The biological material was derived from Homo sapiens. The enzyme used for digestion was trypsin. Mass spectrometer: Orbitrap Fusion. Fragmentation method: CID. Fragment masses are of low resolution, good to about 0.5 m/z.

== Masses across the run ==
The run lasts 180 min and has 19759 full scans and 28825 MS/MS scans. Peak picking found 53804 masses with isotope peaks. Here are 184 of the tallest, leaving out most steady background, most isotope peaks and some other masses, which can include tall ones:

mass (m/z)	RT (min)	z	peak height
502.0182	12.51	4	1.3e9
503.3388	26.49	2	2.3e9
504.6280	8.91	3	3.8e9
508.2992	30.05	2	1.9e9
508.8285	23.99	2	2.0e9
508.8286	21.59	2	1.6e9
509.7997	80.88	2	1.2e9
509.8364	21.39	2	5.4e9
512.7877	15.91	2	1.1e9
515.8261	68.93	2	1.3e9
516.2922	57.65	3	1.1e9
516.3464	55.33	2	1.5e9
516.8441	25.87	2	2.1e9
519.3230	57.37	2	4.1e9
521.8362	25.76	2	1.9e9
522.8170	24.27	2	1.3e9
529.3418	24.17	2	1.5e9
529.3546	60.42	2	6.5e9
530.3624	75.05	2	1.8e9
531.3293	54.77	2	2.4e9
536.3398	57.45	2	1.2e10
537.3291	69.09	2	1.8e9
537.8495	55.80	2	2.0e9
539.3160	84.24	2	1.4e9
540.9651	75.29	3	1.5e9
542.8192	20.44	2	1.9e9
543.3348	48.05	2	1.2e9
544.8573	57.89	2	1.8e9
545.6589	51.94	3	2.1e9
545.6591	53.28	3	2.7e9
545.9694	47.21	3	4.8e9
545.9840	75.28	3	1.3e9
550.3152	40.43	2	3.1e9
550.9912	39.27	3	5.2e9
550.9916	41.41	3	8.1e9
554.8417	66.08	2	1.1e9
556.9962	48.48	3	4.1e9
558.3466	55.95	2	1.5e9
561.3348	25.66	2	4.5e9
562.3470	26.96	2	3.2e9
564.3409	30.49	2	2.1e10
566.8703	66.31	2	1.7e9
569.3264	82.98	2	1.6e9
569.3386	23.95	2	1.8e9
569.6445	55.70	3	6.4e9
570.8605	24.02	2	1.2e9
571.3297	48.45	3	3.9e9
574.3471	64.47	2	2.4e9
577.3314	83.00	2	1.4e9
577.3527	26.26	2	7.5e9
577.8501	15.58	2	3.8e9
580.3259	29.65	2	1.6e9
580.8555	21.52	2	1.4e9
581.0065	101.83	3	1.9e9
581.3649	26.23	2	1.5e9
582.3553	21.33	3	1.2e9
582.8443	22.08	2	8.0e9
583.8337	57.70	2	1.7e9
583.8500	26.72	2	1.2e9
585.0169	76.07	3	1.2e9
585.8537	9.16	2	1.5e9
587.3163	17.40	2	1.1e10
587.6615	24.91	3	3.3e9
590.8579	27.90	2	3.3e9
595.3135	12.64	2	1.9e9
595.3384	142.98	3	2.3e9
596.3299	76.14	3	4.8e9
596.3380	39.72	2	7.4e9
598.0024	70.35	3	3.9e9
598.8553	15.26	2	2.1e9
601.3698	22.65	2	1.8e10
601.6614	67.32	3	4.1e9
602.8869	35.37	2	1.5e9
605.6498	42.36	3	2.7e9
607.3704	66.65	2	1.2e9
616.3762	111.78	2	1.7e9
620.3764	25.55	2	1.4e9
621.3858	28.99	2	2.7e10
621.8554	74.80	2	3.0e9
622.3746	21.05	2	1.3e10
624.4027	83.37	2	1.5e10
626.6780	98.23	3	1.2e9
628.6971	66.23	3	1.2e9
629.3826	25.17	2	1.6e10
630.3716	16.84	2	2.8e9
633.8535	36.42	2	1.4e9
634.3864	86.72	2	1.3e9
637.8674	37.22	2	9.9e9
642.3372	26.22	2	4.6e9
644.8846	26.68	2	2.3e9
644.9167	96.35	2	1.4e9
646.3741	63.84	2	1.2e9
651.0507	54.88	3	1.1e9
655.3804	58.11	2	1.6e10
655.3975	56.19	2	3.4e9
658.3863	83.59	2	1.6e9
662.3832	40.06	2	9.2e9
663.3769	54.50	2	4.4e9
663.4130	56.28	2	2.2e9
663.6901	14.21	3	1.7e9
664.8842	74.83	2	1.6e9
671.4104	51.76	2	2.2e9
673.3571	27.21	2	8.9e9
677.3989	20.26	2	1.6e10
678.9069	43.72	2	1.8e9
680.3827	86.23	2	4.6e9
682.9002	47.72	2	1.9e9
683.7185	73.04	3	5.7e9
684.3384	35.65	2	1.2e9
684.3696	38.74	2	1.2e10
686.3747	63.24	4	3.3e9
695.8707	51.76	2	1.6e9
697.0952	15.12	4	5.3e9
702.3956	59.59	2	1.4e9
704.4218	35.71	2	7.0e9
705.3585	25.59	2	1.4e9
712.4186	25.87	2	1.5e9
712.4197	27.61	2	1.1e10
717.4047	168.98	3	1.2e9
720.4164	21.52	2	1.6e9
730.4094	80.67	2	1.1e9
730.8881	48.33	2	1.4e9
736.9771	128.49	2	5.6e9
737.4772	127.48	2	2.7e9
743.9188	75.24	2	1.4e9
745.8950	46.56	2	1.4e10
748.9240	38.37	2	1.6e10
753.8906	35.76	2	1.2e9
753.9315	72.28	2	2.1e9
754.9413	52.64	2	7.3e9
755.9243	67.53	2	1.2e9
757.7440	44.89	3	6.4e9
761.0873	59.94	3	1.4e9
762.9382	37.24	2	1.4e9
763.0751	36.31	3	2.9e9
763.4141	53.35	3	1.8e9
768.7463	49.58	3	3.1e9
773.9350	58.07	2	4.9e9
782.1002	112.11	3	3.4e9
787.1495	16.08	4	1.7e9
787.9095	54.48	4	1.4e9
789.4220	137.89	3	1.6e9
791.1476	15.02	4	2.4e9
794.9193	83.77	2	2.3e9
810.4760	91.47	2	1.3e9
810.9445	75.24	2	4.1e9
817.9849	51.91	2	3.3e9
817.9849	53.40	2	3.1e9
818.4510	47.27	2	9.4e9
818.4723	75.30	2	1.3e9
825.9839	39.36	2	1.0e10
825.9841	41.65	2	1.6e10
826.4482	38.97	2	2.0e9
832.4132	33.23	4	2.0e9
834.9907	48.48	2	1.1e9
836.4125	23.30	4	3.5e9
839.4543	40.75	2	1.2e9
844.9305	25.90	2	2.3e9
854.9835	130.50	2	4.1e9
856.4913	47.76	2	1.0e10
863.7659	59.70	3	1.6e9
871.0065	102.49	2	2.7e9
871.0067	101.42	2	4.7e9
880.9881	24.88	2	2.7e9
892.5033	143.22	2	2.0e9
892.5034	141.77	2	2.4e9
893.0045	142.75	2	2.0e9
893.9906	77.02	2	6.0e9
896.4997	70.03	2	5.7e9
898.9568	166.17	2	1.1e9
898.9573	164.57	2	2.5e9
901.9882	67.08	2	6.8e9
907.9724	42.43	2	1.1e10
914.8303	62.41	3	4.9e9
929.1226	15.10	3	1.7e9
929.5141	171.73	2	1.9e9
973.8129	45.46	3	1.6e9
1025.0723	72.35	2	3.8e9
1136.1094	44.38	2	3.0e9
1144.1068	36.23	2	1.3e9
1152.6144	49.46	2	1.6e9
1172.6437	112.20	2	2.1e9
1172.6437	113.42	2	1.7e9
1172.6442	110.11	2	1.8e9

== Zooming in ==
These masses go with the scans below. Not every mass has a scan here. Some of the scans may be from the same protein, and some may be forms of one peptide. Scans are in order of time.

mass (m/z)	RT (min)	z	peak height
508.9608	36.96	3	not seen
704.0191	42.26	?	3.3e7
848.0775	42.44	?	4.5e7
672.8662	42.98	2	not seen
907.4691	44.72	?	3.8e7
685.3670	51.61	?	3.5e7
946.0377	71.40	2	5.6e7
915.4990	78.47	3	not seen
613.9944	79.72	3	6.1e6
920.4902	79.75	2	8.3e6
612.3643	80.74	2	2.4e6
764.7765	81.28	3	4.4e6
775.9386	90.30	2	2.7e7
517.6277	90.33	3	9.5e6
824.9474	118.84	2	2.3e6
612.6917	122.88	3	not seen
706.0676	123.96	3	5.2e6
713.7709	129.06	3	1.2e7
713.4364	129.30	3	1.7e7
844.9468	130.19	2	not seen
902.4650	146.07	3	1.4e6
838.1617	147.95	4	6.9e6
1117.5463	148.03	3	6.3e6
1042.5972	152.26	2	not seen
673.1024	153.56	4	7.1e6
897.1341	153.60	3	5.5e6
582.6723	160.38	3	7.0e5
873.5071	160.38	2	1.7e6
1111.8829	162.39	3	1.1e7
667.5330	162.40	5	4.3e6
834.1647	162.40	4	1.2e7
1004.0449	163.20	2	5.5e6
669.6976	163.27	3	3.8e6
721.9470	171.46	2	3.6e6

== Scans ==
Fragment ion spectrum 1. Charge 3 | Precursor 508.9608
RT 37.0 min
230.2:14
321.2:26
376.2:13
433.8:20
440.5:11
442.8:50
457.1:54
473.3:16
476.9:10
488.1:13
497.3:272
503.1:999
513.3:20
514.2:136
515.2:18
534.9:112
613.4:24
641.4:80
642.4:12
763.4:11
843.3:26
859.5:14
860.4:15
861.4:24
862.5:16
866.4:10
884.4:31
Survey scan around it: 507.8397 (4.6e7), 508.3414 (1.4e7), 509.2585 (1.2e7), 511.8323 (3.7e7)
Leading candidate: [+229.1629]-RRARPDSAPGGR, 75%; [+229.1629]-RRARDPSAPGGR, 5%
The peaks leave doubt about the order of one residue pair.
Fragment annotation for the first candidate: 503.1 [parent-H2O+++], 514.2 [a2], 534.9 [b7++], 641.4 [y7-H2O], 321.2 [y7-H2O++], 613.4 [b3], 433.8 [b5++], 642.4 [y7-H2O iso1]

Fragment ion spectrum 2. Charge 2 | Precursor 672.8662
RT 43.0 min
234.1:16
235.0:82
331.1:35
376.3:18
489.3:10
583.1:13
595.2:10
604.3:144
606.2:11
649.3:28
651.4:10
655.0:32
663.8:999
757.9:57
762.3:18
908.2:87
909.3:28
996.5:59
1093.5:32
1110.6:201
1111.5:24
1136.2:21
Leading candidate: HPNSFIC[+57.0215]LK[+229.1629], 99%
Fragment annotation: 663.8 [parent-H2O++], 1110.6 [y7], 604.3 [y8++], 235.0 [b2], 996.5 [y6], 331.1 [b3-H2O], 1093.5 [y7-NH3], 649.3 [y3], 1111.5 [y7 iso1], 583.1 [b5], 489.3 [y2]

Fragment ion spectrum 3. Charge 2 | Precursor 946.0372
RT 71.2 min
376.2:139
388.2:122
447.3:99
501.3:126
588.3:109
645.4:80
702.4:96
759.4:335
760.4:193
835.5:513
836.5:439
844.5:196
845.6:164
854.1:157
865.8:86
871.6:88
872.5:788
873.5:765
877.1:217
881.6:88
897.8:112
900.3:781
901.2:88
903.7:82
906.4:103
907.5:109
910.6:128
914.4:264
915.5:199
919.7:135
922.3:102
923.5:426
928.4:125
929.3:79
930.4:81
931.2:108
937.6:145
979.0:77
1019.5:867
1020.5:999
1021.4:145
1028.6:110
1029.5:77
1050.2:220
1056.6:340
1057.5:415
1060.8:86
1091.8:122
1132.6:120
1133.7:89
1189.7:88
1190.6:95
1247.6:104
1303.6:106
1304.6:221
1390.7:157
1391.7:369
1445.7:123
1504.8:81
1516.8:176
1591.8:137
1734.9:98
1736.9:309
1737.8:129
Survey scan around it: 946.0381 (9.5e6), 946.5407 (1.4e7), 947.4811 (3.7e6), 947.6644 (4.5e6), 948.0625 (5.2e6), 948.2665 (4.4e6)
Leading candidate: [+229.1629]-ASISGGGLP[+15.9949]APYQAK[+229.1629], 75%
Fragment annotation: 1019.5 [y7], 872.5 [b8], 835.5 [y5], 1056.6 [b10], 759.4 [b7], 844.5 [a8], 760.4 [b7 iso1], 1390.7 [y12], 376.2 [y1], 501.3 [b3], 388.2 [b2], 1132.6 [y8], 1028.6 [a10], 588.3 [b4], 1303.6 [y11], 906.4 [y6], 447.3 [y2], 702.4 [b6], 1133.7 [y8 iso1], 1189.7 [y9], 645.4 [b5]

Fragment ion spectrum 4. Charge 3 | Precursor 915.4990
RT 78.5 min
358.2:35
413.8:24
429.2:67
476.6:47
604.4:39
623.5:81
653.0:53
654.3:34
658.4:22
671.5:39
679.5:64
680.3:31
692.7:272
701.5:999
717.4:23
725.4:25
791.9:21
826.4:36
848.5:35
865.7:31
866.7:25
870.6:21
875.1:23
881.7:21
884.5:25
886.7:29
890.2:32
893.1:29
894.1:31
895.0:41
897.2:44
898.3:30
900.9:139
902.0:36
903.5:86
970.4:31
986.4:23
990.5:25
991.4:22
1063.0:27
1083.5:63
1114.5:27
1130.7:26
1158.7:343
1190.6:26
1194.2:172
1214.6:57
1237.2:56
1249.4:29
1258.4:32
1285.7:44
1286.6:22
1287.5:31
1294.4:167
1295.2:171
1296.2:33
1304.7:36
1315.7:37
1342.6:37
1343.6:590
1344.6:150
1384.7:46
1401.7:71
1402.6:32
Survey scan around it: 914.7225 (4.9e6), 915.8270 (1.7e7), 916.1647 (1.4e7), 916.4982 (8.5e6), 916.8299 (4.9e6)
Leading candidate: [+229.1629]-QAPQATSGLMEPPGPSTPIVQRPR, 99%
Fragment annotation: 701.5 [y13++], 1343.6 [b11], 1158.7 [y22++], 692.7 [y13-NH3++ or y13-H2O++], 1194.2 [y23++], 1344.6 [b11 iso1], 1401.7 [y13], 429.2 [b2], 1083.5 [b9], 1214.6 [b10], 1237.2 [b22++], 653.0 [y12++], 1285.7 [b23++], 1315.7 [a11], 826.4 [b6], 1304.7 [y12], 848.5 [y7-NH3], 358.2 [b1], 654.3 [b4], 1402.6 [y13 iso1], 970.4 [b8], 1190.6 [y11-NH3], 725.4 [b5]

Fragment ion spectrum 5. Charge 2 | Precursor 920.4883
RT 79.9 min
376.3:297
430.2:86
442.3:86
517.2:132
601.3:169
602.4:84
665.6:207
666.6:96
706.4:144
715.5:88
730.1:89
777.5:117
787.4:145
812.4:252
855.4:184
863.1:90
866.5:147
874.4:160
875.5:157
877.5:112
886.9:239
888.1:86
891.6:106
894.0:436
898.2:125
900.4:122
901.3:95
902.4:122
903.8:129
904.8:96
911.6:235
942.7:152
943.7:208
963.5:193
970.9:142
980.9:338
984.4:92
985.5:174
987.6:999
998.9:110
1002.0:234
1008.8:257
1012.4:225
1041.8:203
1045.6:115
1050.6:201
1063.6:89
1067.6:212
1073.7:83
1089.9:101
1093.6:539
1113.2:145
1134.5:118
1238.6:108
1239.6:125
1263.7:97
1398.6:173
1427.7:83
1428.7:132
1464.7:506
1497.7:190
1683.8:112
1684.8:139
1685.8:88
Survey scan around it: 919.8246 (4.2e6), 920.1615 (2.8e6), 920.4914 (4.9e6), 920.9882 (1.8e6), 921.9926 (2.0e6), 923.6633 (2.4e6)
Leading candidate: [+229.1629]-IVC[+57.0215]STSWANTDK[+229.1629], 99%
Fragment annotation: 1464.7 [b11], 376.3 [y1], 911.6 [parent-H2O++], 1050.6 [y7], 963.5 [y6], 1497.7 [y11], 1398.6 [y10], 706.4 [y4], 1134.5 [b8], 777.5 [y5], 1045.6 [b7-H2O], 877.5 [b6], 1238.6 [y9], 1063.6 [b7], 442.3 [b2], 602.4 [b3]

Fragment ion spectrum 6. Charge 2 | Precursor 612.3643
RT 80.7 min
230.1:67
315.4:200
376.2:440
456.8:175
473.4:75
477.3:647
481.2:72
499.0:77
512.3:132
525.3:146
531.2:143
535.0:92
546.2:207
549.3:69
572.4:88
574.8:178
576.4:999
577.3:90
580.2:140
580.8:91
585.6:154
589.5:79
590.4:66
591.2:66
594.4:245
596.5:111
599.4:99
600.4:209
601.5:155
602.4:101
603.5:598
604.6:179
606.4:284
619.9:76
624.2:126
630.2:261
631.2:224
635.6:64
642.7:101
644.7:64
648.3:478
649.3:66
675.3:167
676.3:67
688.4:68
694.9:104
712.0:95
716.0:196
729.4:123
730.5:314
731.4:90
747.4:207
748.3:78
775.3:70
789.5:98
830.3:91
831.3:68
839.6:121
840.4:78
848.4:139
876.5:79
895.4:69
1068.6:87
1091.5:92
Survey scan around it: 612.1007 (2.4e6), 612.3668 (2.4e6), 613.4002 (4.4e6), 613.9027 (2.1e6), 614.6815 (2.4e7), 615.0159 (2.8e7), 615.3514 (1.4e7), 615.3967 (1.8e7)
Leading candidate: SLFSNVVTK[+229.1629], 99%
Fragment annotation: 576.4 [y3], 477.3 [y2], 603.5 [parent-H2O++], 648.3 [b6], 376.2 [y1], 630.2 [b6-H2O], 747.4 [b7], 675.3 [y4], 531.2 [b5-H2O], 848.4 [b8], 512.3 [y7++], 729.4 [b7-H2O], 789.5 [y5], 577.3 [y3 iso1], 876.5 [y6], 748.3 [b7 iso1], 549.3 [b5], 676.3 [y4 iso1], 649.3 [b6 iso1]

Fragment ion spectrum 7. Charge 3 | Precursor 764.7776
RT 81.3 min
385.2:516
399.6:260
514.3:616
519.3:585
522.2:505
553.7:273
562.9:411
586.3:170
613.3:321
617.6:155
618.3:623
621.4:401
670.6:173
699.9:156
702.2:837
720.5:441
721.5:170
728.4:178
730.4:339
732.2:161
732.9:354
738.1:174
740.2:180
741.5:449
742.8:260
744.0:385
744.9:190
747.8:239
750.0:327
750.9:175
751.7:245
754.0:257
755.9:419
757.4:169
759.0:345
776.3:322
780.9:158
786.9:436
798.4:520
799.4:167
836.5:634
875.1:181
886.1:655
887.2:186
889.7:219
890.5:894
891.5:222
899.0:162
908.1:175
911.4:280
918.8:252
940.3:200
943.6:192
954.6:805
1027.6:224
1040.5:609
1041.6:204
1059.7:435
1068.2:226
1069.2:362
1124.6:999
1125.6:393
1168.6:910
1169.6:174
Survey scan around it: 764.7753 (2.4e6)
Leading candidate: [+229.1629]-NAVVQGLEQPHGLVVHPLR, 99%
Fragment annotation: 1124.6 [y10], 1168.6 [b9], 890.5 [y8], 702.2 [b11++], 954.6 [b16++], 886.1 [b15++], 836.5 [b14++], 514.3 [b3 or y9++], 1040.5 [b8], 798.4 [b6], 385.2 [y3], 522.2 [y4], 741.5 [b5], 720.5 [y6], 786.9 [b13++], 1059.7 [b18++], 562.9 [y10++], 621.4 [y5], 1125.6 [y10 iso1], 759.0 [parent-H2O+++], 730.4 [b12++], 776.3 [y14++], 613.3 [b4], 911.4 [b7], 747.8 [y13++], 1027.6 [y9], 891.5 [y8 iso1], 1041.6 [b8 iso1], 1169.6 [b9 iso1], 721.5 [y6 iso1], 799.4 [b6 iso1]

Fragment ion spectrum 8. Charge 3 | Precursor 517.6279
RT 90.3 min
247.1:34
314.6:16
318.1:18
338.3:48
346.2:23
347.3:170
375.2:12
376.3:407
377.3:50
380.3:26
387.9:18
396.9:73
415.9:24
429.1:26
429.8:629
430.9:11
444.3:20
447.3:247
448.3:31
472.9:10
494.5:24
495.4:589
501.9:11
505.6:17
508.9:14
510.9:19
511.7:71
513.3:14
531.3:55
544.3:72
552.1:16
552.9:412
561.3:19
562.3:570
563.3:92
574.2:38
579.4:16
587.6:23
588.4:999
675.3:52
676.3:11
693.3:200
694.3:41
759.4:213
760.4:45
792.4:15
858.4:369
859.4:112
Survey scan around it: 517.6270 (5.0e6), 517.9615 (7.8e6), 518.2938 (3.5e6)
Leading candidate: [+229.1629]-TISPMVMDAK[+229.1629], 99%
Fragment annotation: 588.4 [b9++], 429.8 [b6++], 495.4 [b7++], 562.3 [y3], 552.9 [b8++], 376.3 [y1], 858.4 [b6], 447.3 [y2], 759.4 [b5], 693.3 [y4], 347.3 [y4++], 859.4 [b6 iso1], 563.3 [y3 iso1], 396.9 [y5++], 531.3 [b3], 675.3 [y4-H2O], 377.3 [y1 iso1], 760.4 [b5 iso1], 694.3 [y4 iso1], 448.3 [y2 iso1], 380.3 [b5++], 792.4 [y5], 676.3 [y4-H2O iso1]

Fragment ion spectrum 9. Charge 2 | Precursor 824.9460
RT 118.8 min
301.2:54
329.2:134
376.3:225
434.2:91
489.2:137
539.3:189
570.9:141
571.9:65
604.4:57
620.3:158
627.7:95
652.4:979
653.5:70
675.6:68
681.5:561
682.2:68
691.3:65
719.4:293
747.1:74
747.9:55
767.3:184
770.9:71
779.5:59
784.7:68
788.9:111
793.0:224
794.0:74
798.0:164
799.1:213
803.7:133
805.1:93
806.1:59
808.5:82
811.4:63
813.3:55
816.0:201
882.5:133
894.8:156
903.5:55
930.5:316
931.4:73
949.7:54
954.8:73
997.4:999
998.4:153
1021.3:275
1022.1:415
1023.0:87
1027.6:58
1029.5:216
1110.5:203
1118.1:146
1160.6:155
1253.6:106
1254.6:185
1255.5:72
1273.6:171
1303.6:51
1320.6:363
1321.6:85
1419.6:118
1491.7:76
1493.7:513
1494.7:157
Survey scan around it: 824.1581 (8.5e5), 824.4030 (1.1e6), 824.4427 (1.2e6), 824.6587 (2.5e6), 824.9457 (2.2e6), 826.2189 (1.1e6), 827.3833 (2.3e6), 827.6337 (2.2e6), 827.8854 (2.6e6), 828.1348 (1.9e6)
Leading candidate: [+229.1629]-VC[+57.0215]MVYDLYK[+229.1629], 99%
Fragment annotation: 997.4 [b6], 652.4 [y3], 1320.6 [y8], 930.5 [y5], 719.4 [b4], 376.3 [y1], 1029.5 [y6], 1110.5 [b7], 816.0 [parent-H2O++], 539.3 [y2], 767.3 [y4], 1273.6 [b8], 620.3 [b3], 1160.6 [y7], 998.4 [b6 iso1], 489.2 [b2], 329.2 [b1], 882.5 [b5], 1321.6 [y8 iso1], 931.4 [y5 iso1], 653.5 [y3 iso1], 691.3 [a4], 301.2 [a1], 1303.6 [y8-NH3]

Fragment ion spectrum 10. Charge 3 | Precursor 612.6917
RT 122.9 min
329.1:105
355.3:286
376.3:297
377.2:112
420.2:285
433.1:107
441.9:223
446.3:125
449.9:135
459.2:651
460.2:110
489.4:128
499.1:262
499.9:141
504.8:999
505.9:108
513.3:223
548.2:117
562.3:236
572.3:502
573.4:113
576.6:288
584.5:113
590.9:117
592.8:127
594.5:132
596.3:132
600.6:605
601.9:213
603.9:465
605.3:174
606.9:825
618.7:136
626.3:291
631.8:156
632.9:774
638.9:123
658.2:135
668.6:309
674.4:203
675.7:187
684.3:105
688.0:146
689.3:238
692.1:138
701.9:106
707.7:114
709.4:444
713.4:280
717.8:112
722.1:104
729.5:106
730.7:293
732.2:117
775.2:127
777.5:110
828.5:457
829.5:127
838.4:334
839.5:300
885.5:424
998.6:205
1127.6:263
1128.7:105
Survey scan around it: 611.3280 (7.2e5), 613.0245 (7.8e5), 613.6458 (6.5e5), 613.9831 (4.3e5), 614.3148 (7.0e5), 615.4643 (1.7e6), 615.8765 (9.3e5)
Leading candidate: [+229.1629]-VLAISDGIEHIGNLR, 99%
Fragment annotation: 504.8 [y9++], 606.9 [parent-H2O+++], 632.9 [b10++], 459.2 [y4], 572.3 [y5], 828.5 [b6], 709.4 [y6], 885.5 [b7], 838.4 [y7], 626.3 [b4], 355.3 [y6++], 420.2 [y7++], 713.4 [b5], 1127.6 [b9], 562.3 [y10++], 513.3 [b3], 998.6 [b8], 499.9 [b8++], 775.2 [b13++], 829.5 [b6 iso1], 573.4 [y5 iso1], 717.8 [b12++], 460.2 [y4 iso1], 1128.7 [b9 iso1], 329.1 [b1]

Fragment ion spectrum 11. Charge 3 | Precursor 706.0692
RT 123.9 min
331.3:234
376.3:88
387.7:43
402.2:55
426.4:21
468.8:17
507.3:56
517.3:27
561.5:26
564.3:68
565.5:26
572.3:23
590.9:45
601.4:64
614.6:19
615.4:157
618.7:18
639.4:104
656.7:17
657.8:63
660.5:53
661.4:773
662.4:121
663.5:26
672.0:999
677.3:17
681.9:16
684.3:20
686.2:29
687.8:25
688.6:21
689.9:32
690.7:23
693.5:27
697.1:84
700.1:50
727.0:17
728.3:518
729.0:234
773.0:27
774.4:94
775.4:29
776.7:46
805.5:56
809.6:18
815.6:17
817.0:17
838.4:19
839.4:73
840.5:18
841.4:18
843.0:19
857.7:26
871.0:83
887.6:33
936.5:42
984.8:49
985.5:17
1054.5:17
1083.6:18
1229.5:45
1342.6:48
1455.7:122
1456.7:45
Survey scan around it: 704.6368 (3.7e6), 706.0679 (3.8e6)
Leading candidate: unassigned

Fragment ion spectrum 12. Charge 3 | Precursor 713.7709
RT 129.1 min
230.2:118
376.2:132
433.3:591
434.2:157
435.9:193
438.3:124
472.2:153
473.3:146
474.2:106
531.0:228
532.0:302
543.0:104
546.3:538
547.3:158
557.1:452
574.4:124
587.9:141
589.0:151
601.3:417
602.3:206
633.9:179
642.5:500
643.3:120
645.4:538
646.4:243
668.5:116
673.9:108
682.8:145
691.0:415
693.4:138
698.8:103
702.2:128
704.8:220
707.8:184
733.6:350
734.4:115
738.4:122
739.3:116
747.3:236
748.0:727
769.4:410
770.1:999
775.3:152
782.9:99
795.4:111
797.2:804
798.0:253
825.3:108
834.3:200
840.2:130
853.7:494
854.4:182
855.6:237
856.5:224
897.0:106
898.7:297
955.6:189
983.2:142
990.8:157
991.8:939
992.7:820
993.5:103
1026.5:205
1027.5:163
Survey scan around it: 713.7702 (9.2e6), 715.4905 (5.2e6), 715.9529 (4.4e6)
Leading candidate: [+229.1629]-IEEIRLEGNPIVLGK[+229.1629] as its M+1 isotope, 90%
Fragment annotation: 797.2 [b12++], 433.3 [y2], 546.3 [y3], 645.4 [y4], 642.5 [b9++], 853.7 [b13++], 557.1 [b7++], 601.3 [b3], 691.0 [b10++], 769.4 [y12++], 898.7 [y14++], 646.4 [y4 iso1], 855.6 [y6], 602.3 [b3 iso1], 435.9 [b5++], 955.6 [a6], 547.3 [y3 iso1], 434.2 [y2 iso1], 472.2 [b2], 376.2 [y1], 738.4 [b11-H2O++]

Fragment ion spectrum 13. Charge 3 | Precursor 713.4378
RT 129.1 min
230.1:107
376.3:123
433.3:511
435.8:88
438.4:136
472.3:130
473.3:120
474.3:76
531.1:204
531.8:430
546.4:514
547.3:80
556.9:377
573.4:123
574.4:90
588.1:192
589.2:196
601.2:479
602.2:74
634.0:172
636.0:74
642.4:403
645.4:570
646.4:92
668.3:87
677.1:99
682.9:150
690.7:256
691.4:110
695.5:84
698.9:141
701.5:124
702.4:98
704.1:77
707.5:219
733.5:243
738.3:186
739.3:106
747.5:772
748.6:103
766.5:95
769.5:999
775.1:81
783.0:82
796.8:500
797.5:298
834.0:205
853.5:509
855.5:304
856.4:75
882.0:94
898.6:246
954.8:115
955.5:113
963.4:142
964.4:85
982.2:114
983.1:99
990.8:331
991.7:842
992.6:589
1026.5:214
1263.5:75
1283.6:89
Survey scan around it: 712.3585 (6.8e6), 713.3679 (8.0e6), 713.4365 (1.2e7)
Leading candidate: [+229.1629]-IEEIRLEGNPIVLGK[+229.1629], 99%
Fragment annotation: 769.5 [y12++], 747.5 [b11++], 645.4 [y4], 546.4 [y3], 433.3 [y2], 853.5 [b13++], 796.8 [b12++], 601.2 [b3], 642.4 [b9++], 556.9 [b7++], 855.5 [y6], 690.7 [b10++], 898.6 [y14++], 707.5 [parent-H2O+++], 1026.5 [y8], 834.0 [y13++], 738.3 [b11-H2O++], 472.3 [b2], 376.3 [y1], 882.0 [b14++], 646.4 [y4 iso1], 1283.6 [b9], 435.8 [b5++], 547.3 [y3 iso1], 704.1 [y11-H2O++], 856.4 [y6 iso1], 602.2 [b3 iso1]

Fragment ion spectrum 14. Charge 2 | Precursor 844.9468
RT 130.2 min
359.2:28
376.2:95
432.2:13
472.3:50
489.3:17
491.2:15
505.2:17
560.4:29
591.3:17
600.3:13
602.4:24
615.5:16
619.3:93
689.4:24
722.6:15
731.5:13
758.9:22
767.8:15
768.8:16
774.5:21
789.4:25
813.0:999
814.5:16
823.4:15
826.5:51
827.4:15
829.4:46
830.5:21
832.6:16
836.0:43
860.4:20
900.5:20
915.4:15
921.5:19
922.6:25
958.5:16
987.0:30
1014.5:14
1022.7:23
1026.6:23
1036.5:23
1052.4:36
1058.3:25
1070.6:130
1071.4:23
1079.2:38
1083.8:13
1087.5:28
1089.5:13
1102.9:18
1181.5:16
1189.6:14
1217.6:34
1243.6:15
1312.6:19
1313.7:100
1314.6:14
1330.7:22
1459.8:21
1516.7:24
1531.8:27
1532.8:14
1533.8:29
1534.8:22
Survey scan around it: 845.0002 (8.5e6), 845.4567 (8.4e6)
Leading candidate: [+229.1629]-M[+15.9949]MEMFGLVEK[+229.1629], 80%; [+229.1629]-MM[+15.9949]EMFGLVEK[+229.1629], 5%
The peaks do not settle the modification site.
Fragment annotation for the first candidate: 1313.7 [b9], 376.2 [y1], 619.3 [b3-H2O], 836.0 [parent-H2O++], 1052.4 [y7], 359.2 [y1-NH3], 774.5 [y5], 1314.6 [b9 iso1]

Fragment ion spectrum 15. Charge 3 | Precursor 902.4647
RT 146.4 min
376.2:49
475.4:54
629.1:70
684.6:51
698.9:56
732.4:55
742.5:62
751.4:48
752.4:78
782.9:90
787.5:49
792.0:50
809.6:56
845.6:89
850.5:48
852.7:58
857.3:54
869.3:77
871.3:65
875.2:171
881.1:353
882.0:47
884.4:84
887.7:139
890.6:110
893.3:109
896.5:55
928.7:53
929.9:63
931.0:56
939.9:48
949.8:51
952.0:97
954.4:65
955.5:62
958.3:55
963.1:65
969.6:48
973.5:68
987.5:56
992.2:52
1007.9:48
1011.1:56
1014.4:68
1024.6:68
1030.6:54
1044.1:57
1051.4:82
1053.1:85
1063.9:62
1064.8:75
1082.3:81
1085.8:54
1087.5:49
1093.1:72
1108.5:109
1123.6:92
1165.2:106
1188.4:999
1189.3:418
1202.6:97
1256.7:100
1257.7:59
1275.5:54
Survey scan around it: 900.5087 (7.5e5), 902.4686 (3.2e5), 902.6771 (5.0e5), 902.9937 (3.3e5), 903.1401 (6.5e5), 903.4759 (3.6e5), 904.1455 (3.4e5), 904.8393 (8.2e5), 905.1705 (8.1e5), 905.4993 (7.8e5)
Leading candidate: [+229.1629]-QTWTVQNN[+0.9840]GHSVM[+15.9949]MLLENK[+229.1629], 60%; [+229.1629]-QTWTVQN[+0.9840]NGHSVMM[+15.9949]LLENK[+229.1629], 30%
The peaks do not settle the modification site.
Fragment annotation for the first candidate: 1108.5 [b17++], 1202.6 [b8], 1123.6 [y7], 782.9 [b12-H2O++], 845.6 [y5], 752.4 [y11++], 973.5 [b6], 742.5 [b11++], 1044.1 [b16++], 698.9 [b10++], 987.5 [b15++], 732.4 [y4], 792.0 [b12++], 376.2 [y1]

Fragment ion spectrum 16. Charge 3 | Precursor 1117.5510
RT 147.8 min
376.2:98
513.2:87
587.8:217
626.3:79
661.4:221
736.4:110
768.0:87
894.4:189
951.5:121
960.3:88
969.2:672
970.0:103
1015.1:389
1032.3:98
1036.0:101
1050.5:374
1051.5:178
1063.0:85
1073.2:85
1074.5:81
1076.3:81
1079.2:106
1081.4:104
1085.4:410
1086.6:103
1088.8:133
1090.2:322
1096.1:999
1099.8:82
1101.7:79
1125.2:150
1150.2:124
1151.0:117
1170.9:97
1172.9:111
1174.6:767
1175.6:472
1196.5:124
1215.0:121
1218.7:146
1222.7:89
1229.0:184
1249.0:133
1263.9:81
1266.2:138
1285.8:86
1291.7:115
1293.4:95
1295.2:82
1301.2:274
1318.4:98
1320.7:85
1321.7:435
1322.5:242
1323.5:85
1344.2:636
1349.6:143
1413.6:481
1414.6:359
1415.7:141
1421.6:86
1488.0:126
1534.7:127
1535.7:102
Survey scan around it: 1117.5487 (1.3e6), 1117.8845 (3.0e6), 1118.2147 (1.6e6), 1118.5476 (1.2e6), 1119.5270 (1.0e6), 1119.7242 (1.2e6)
Leading candidate: [+229.1629]-DFSSVEGVSM[+15.9949]EPGTFNVFPC[+57.0215]YQLHK[+229.1629] as its M+1 isotope, 85%
Fragment annotation: 1174.6 [y7], 969.2 [y14++], 1413.6 [b11], 1175.6 [y7 iso1], 1321.7 [y8], 1015.1 [b17++], 1050.5 [b8], 1414.6 [b11 iso1], 1322.5 [y8 iso1], 661.4 [y8++], 587.8 [y7++], 894.4 [b6], 1229.0 [y19++], 1051.5 [b8 iso1], 1534.7 [y10], 951.5 [b7], 1151.0 [y17++], 736.4 [y4-H2O], 1535.7 [y10 iso1], 376.2 [y1], 1293.4 [y20++], 513.2 [y2], 626.3 [y3]

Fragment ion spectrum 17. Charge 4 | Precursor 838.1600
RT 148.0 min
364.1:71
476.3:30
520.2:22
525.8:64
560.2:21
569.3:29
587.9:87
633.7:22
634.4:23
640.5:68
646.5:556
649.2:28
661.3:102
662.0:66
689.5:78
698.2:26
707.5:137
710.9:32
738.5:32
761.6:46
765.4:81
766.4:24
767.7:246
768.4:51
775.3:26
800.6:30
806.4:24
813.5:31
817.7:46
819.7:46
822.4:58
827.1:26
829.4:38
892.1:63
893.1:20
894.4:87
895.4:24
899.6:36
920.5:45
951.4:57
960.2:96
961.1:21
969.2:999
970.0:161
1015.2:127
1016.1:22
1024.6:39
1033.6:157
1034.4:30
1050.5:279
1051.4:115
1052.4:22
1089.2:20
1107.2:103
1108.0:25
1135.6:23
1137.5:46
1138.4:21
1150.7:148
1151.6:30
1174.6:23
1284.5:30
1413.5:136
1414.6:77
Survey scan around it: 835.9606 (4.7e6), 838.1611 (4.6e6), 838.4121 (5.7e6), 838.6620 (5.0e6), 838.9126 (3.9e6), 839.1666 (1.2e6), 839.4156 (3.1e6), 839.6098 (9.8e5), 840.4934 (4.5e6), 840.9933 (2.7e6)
Leading candidate: [+229.1629]-DFSSVEGVSM[+15.9949]EPGTFNVFPC[+57.0215]YQLHK[+229.1629], 99%
Fragment annotation: 969.2 [y14++], 646.5 [y14+++], 1050.5 [b8], 767.7 [y17+++], 1033.6 [y15++], 1150.7 [y17++], 707.5 [b11++], 1413.5 [b11], 1015.2 [b17++], 1051.4 [b8 iso1], 1107.2 [y16++], 661.3 [y8++], 960.2 [y14-H2O++], 587.9 [y7++], 894.4 [b6], 765.4 [b5], 1414.6 [b11 iso1], 892.1 [y12++], 951.4 [b7], 1137.5 [b9], 920.5 [y13++], 1284.5 [b10], 766.4 [b5 iso1], 895.4 [b6 iso1], 1174.6 [y7], 1138.4 [b9 iso1]

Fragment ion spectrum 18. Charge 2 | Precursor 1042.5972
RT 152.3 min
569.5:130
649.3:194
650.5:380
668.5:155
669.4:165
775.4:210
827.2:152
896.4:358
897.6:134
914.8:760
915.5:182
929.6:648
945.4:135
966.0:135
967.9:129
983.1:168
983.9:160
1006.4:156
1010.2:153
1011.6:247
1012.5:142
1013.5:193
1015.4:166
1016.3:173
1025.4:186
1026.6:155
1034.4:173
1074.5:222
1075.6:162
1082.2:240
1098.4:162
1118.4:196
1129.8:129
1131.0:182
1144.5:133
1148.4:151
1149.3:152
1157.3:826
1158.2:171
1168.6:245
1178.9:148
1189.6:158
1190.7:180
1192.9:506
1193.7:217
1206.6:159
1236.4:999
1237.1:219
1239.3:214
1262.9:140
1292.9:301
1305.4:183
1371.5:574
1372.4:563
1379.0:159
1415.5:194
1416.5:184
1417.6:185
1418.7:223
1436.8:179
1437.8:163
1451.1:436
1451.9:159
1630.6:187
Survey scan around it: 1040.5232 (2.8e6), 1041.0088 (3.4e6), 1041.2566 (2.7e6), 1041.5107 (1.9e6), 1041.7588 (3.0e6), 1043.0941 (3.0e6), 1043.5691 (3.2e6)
Leading candidate: [+229.1629]-ILLVIDDAHTDWSK[+229.1629], 90%
Fragment annotation: 650.5 [b4-H2O], 896.4 [b6], 1011.6 [b7], 649.3 [y3], 1417.6 [b11-H2O], 668.5 [b4], 1012.5 [b7 iso1], 897.6 [b6 iso1], 569.5 [b3]

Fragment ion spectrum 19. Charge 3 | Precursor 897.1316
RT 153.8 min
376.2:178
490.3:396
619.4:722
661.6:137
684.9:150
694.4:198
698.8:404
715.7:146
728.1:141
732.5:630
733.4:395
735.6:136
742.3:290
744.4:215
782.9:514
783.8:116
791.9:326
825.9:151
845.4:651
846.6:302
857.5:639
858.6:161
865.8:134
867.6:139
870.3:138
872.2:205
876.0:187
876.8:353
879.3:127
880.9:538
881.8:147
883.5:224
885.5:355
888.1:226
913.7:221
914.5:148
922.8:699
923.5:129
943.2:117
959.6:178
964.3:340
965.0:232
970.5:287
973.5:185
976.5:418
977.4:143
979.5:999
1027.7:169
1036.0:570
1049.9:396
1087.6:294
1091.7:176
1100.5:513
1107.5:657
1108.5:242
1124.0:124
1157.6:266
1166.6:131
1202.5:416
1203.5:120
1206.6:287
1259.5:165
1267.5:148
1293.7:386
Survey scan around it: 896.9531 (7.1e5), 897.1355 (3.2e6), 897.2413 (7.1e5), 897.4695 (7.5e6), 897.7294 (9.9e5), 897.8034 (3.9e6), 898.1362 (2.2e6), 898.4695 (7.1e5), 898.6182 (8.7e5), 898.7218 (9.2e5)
Leading candidate: [+229.1629]-QTWTVQNN[+0.9840]GHSVMMLLENK[+229.1629], 95%
Fragment annotation: 979.5 [b15++], 619.4 [y3], 922.8 [y14++ or b14++], 1107.5 [y7], 845.4 [b5 or y5], 857.5 [b13++], 732.5 [y4], 1036.0 [b16++], 782.9 [b12-H2O++], 1100.5 [b17++], 976.5 [y6], 1202.5 [b8], 698.8 [b10++], 490.3 [y2], 1293.7 [y9], 791.9 [b12++], 1087.6 [b7], 742.3 [b11++], 970.5 [b15-H2O++], 1206.6 [y8], 1157.6 [b18++ or y18-H2O++], 1108.5 [y7 iso1], 744.4 [y11++ or y17+++], 973.5 [b6], 376.2 [y1], 1259.5 [b9], 715.7 [y10++], 977.4 [y6 iso1], 1166.6 [y18++], 1203.5 [b8 iso1]

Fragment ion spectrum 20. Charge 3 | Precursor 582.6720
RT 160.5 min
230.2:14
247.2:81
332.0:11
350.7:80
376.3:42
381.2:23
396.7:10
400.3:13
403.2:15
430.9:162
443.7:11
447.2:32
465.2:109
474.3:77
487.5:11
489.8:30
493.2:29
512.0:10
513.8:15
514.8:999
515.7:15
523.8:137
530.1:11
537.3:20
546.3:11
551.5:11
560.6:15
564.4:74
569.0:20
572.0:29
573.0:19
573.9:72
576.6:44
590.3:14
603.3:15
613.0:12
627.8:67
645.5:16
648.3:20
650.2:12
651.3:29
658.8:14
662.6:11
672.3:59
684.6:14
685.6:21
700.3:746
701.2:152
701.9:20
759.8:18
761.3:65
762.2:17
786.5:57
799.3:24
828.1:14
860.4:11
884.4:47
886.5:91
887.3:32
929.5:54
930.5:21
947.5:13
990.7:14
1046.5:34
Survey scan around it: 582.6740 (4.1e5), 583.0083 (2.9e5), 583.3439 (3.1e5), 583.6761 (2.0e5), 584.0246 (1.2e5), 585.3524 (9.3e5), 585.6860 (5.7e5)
Leading candidate: [+229.1629]-EAFAIVSVPLSEVR, 95%; [+229.1629]-EAFAIVSVPVSEIR, 5%
Another sequence also explains some of the peaks.
Fragment annotation for the first candidate: 514.8 [b8-H2O++], 700.3 [y6], 430.9 [b6++], 701.2 [y6 iso1], 523.8 [b8++], 465.2 [b7-H2O++], 886.5 [y8], 350.7 [y6++], 474.3 [b7++], 761.3 [b5], 672.3 [b11++], 786.5 [b13++], 929.5 [b7-H2O], 1046.5 [b8], 887.3 [y8 iso1], 493.2 [y9++], 799.3 [y7], 930.5 [b7-H2O iso1], 762.2 [b5 iso1]

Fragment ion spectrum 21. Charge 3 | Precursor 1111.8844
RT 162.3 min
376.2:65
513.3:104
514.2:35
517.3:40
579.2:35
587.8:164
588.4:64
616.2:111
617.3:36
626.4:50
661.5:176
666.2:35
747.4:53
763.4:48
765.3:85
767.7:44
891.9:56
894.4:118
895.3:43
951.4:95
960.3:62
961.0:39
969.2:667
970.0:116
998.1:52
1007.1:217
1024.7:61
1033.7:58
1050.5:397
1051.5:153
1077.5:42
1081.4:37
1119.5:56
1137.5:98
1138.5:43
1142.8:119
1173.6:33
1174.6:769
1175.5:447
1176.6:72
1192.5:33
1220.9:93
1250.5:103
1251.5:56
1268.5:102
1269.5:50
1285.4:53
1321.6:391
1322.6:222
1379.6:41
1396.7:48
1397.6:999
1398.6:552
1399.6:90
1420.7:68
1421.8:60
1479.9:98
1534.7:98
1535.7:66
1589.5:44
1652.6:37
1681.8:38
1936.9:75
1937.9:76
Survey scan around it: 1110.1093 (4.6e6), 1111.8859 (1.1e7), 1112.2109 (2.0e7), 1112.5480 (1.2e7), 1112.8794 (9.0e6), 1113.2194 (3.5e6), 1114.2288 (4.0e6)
Compared with scan 17, the neutral mass is about 15.98 Da lighter. Shared peaks include that scan's b7, b8, b9, y7, y7++, y8++, y14++ and y15++. Moved by the same mass, divided by the ion's charge: scan 17's b10 to 1268.5, b11 to 1397.6, b17++ to 1007.1, y17++ to 1142.8.
Leading candidate: [+229.1629]-DFSSVEGVSMEPGTFNVFPC[+57.0215]YQLHK[+229.1629], 99%
Fragment annotation: 1397.6 [b11], 1174.6 [y7], 969.2 [y14++], 1398.6 [b11 iso1], 1175.5 [y7 iso1], 1050.5 [b8], 1321.6 [y8], 1322.6 [y8 iso1], 1007.1 [b17++], 661.5 [y8++], 587.8 [y7++], 1051.5 [b8 iso1], 1142.8 [y17++], 894.4 [b6], 513.3 [y2], 1250.5 [b10-H2O], 1268.5 [b10], 1137.5 [b9], 1534.7 [y10], 1479.9 [b24++], 951.4 [b7], 1220.9 [y19++], 765.3 [b5], 1937.9 [y14 iso1], 1936.9 [y14], 1420.7 [y9], 1535.7 [y10 iso1], 376.2 [y1], 1033.7 [y15++], 1251.5 [b10-H2O iso1], 1119.5 [b9-H2O], 747.4 [b5-H2O], 998.1 [b17-H2O++], 626.4 [y3], 1269.5 [b10 iso1], 895.3 [b6 iso1], 1138.5 [b9 iso1], 1077.5 [y6], 1379.6 [b11-H2O], 1681.8 [y11], 1652.6 [b14], 666.2 [b4], 579.2 [b3], 514.2 [y2 iso1], 1192.5 [y18++]

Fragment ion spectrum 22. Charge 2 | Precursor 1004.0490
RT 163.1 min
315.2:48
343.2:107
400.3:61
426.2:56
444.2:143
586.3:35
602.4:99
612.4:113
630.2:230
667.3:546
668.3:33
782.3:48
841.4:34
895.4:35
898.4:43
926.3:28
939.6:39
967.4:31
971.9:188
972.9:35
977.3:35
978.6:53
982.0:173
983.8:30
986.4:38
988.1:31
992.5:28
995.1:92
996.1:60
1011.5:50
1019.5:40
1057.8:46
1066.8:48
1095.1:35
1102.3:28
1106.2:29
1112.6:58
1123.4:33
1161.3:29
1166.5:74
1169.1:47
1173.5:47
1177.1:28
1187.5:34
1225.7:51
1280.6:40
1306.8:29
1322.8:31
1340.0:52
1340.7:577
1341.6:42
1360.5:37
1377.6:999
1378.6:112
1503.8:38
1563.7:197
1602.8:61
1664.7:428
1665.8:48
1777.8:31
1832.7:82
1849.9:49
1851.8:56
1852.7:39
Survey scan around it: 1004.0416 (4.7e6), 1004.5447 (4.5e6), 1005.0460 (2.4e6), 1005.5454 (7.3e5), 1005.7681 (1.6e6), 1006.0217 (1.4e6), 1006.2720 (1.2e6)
Leading candidate: [+229.1629]-ITWPNGLTLDYVTER, 90%
Fragment annotation: 1377.6 [y12], 1340.7 [b10], 667.3 [y5], 1664.7 [y14], 630.2 [b3], 1563.7 [y13], 444.2 [b2], 612.4 [b3-H2O], 1378.6 [y12 iso1], 343.2 [b1], 602.4 [a3], 995.1 [parent-H2O++], 1832.7 [b14], 1166.5 [y10], 1602.8 [b12], 1112.6 [b8], 426.2 [b2-H2O], 1225.7 [b9], 1011.5 [b7], 782.3 [y6], 1665.8 [y14 iso1], 315.2 [a1], 898.4 [b6], 1341.6 [b10 iso1], 1280.6 [y11], 1503.8 [b11], 1360.5 [y12-NH3], 895.4 [y7], 841.4 [b5], 668.3 [y5 iso1], 1322.8 [b10-H2O]

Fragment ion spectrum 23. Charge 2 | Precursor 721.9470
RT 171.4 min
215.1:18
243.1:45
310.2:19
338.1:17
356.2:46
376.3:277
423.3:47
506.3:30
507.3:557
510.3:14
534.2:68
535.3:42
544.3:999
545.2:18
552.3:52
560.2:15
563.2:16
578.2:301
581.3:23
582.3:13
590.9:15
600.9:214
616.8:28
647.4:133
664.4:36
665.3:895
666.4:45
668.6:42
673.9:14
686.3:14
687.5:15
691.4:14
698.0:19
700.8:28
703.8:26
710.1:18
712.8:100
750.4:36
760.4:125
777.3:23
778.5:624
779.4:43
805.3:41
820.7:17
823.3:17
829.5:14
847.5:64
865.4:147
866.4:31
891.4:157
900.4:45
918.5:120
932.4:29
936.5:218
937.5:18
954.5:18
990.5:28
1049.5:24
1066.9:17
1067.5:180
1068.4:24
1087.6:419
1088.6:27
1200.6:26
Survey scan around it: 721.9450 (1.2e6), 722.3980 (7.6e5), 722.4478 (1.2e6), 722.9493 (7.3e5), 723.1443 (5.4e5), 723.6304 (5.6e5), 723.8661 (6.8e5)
Leading candidate: ELLPVLISAMK[+229.1629], 99%
Fragment annotation: 544.3 [y8++], 665.3 [y4 or b6], 778.5 [y5], 507.3 [y2], 1087.6 [y8], 578.2 [y3], 376.3 [y1], 936.5 [b9], 600.9 [y9++], 1067.5 [b10], 891.4 [y6], 865.4 [b8], 647.4 [b6-H2O or y4-H2O], 760.4 [b7-H2O or y5-H2O], 918.5 [b9-H2O], 712.8 [parent-H2O++], 534.2 [b5-H2O], 847.5 [b8-H2O], 552.3 [b5], 356.2 [b3], 243.1 [b2], 779.4 [y5 iso1], 750.4 [a7], 866.4 [b8 iso1], 990.5 [y7], 1088.6 [y8 iso1], 1200.6 [y9], 1068.4 [b10 iso1], 1049.5 [b10-H2O], 937.5 [b9 iso1]

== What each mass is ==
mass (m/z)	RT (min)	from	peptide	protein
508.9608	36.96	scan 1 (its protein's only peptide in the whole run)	[+229.1629]-RRARPDSAPGGR (uncertain)	ASB10, if the peptide is right (rests on one peptide)
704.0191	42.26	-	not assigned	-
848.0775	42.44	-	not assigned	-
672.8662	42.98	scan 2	HPNSFIC[+57.0215]LK[+229.1629]	OGN
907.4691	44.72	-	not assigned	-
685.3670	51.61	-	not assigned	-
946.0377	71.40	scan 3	[+229.1629]-ASISGGGLP[+15.9949]APYQAK[+229.1629] (uncertain)	CA4, if the peptide is right
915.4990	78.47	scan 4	[+229.1629]-QAPQATSGLMEPPGPSTPIVQRPR	SYN3
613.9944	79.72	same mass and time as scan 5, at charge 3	[+229.1629]-IVC[+57.0215]STSWANTDK[+229.1629]	COL14A1
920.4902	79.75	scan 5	[+229.1629]-IVC[+57.0215]STSWANTDK[+229.1629]	COL14A1
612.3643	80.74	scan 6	SLFSNVVTK[+229.1629]	ATIC
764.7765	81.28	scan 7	[+229.1629]-NAVVQGLEQPHGLVVHPLR	LRP1
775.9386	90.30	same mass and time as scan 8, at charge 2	[+229.1629]-TISPMVMDAK[+229.1629]	VCL
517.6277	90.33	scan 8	[+229.1629]-TISPMVMDAK[+229.1629]	VCL
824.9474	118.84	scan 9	[+229.1629]-VC[+57.0215]MVYDLYK[+229.1629]	ATIC
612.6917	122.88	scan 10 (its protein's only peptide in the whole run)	[+229.1629]-VLAISDGIEHIGNLR	SLC6A11 (rests on one peptide)
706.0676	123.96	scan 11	not assigned	-
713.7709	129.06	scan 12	[+229.1629]-IEEIRLEGNPIVLGK[+229.1629] as its M+1 isotope	OGN
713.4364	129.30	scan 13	[+229.1629]-IEEIRLEGNPIVLGK[+229.1629]	OGN
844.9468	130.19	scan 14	[+229.1629]-M[+15.9949]MEMFGLVEK[+229.1629] (site uncertain)	COL14A1
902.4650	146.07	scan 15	[+229.1629]-QTWTVQNN[+0.9840]GHSVM[+15.9949]MLLENK[+229.1629] (site uncertain)	CA4
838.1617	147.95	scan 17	[+229.1629]-DFSSVEGVSM[+15.9949]EPGTFNVFPC[+57.0215]YQLHK[+229.1629]	COL14A1
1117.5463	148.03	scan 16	[+229.1629]-DFSSVEGVSM[+15.9949]EPGTFNVFPC[+57.0215]YQLHK[+229.1629] as its M+1 isotope	COL14A1
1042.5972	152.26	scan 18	[+229.1629]-ILLVIDDAHTDWSK[+229.1629]	SYN3
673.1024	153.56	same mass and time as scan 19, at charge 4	[+229.1629]-QTWTVQNN[+0.9840]GHSVMMLLENK[+229.1629]	CA4
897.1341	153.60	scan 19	[+229.1629]-QTWTVQNN[+0.9840]GHSVMMLLENK[+229.1629]	CA4
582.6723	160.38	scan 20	[+229.1629]-EAFAIVSVPLSEVR	ITPR2
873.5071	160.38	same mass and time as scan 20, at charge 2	[+229.1629]-EAFAIVSVPLSEVR	ITPR2
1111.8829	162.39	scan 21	[+229.1629]-DFSSVEGVSMEPGTFNVFPC[+57.0215]YQLHK[+229.1629]	COL14A1
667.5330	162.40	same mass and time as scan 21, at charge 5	[+229.1629]-DFSSVEGVSMEPGTFNVFPC[+57.0215]YQLHK[+229.1629]	COL14A1
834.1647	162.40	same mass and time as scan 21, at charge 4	[+229.1629]-DFSSVEGVSMEPGTFNVFPC[+57.0215]YQLHK[+229.1629]	COL14A1
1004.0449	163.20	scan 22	[+229.1629]-ITWPNGLTLDYVTER	LRP1
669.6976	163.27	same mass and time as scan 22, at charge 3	[+229.1629]-ITWPNGLTLDYVTER	LRP1
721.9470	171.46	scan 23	ELLPVLISAMK[+229.1629]	VCL

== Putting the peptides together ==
- Scans 2, 12 and 13: 2 peptides of Mimecan (OGN, P20774). These scans cover residues 267-290 of its 298 residues.
- Scans 4 and 18: 2 peptides of Synapsin-3 (SYN3, O14994). These scans cover residues 69-106 of its 580 residues.
- Scans 5, 14, 16, 17 and 21: 3 peptides of Collagen alpha-1(XIV) chain (COL14A1, Q05707). These scans cover residues 1232-1266 and 1420-1431 of its 1796 residues.
- Scans 6 and 9: 2 peptides of Bifunctional purine biosynthesis protein ATIC (ATIC, P31939). These scans cover residues 286-294 and 398-406 of its 592 residues.
- Scans 7 and 22: 2 peptides of Prolow-density lipoprotein receptor-related protein 1 (LRP1, Q07954). These scans cover residues 1695-1713 and 3188-3202 of its 4544 residues.
- Scans 8 and 23: 2 peptides of Vinculin (VCL, P18206). These scans cover residues 200-210 and 793-802 of its 1134 residues.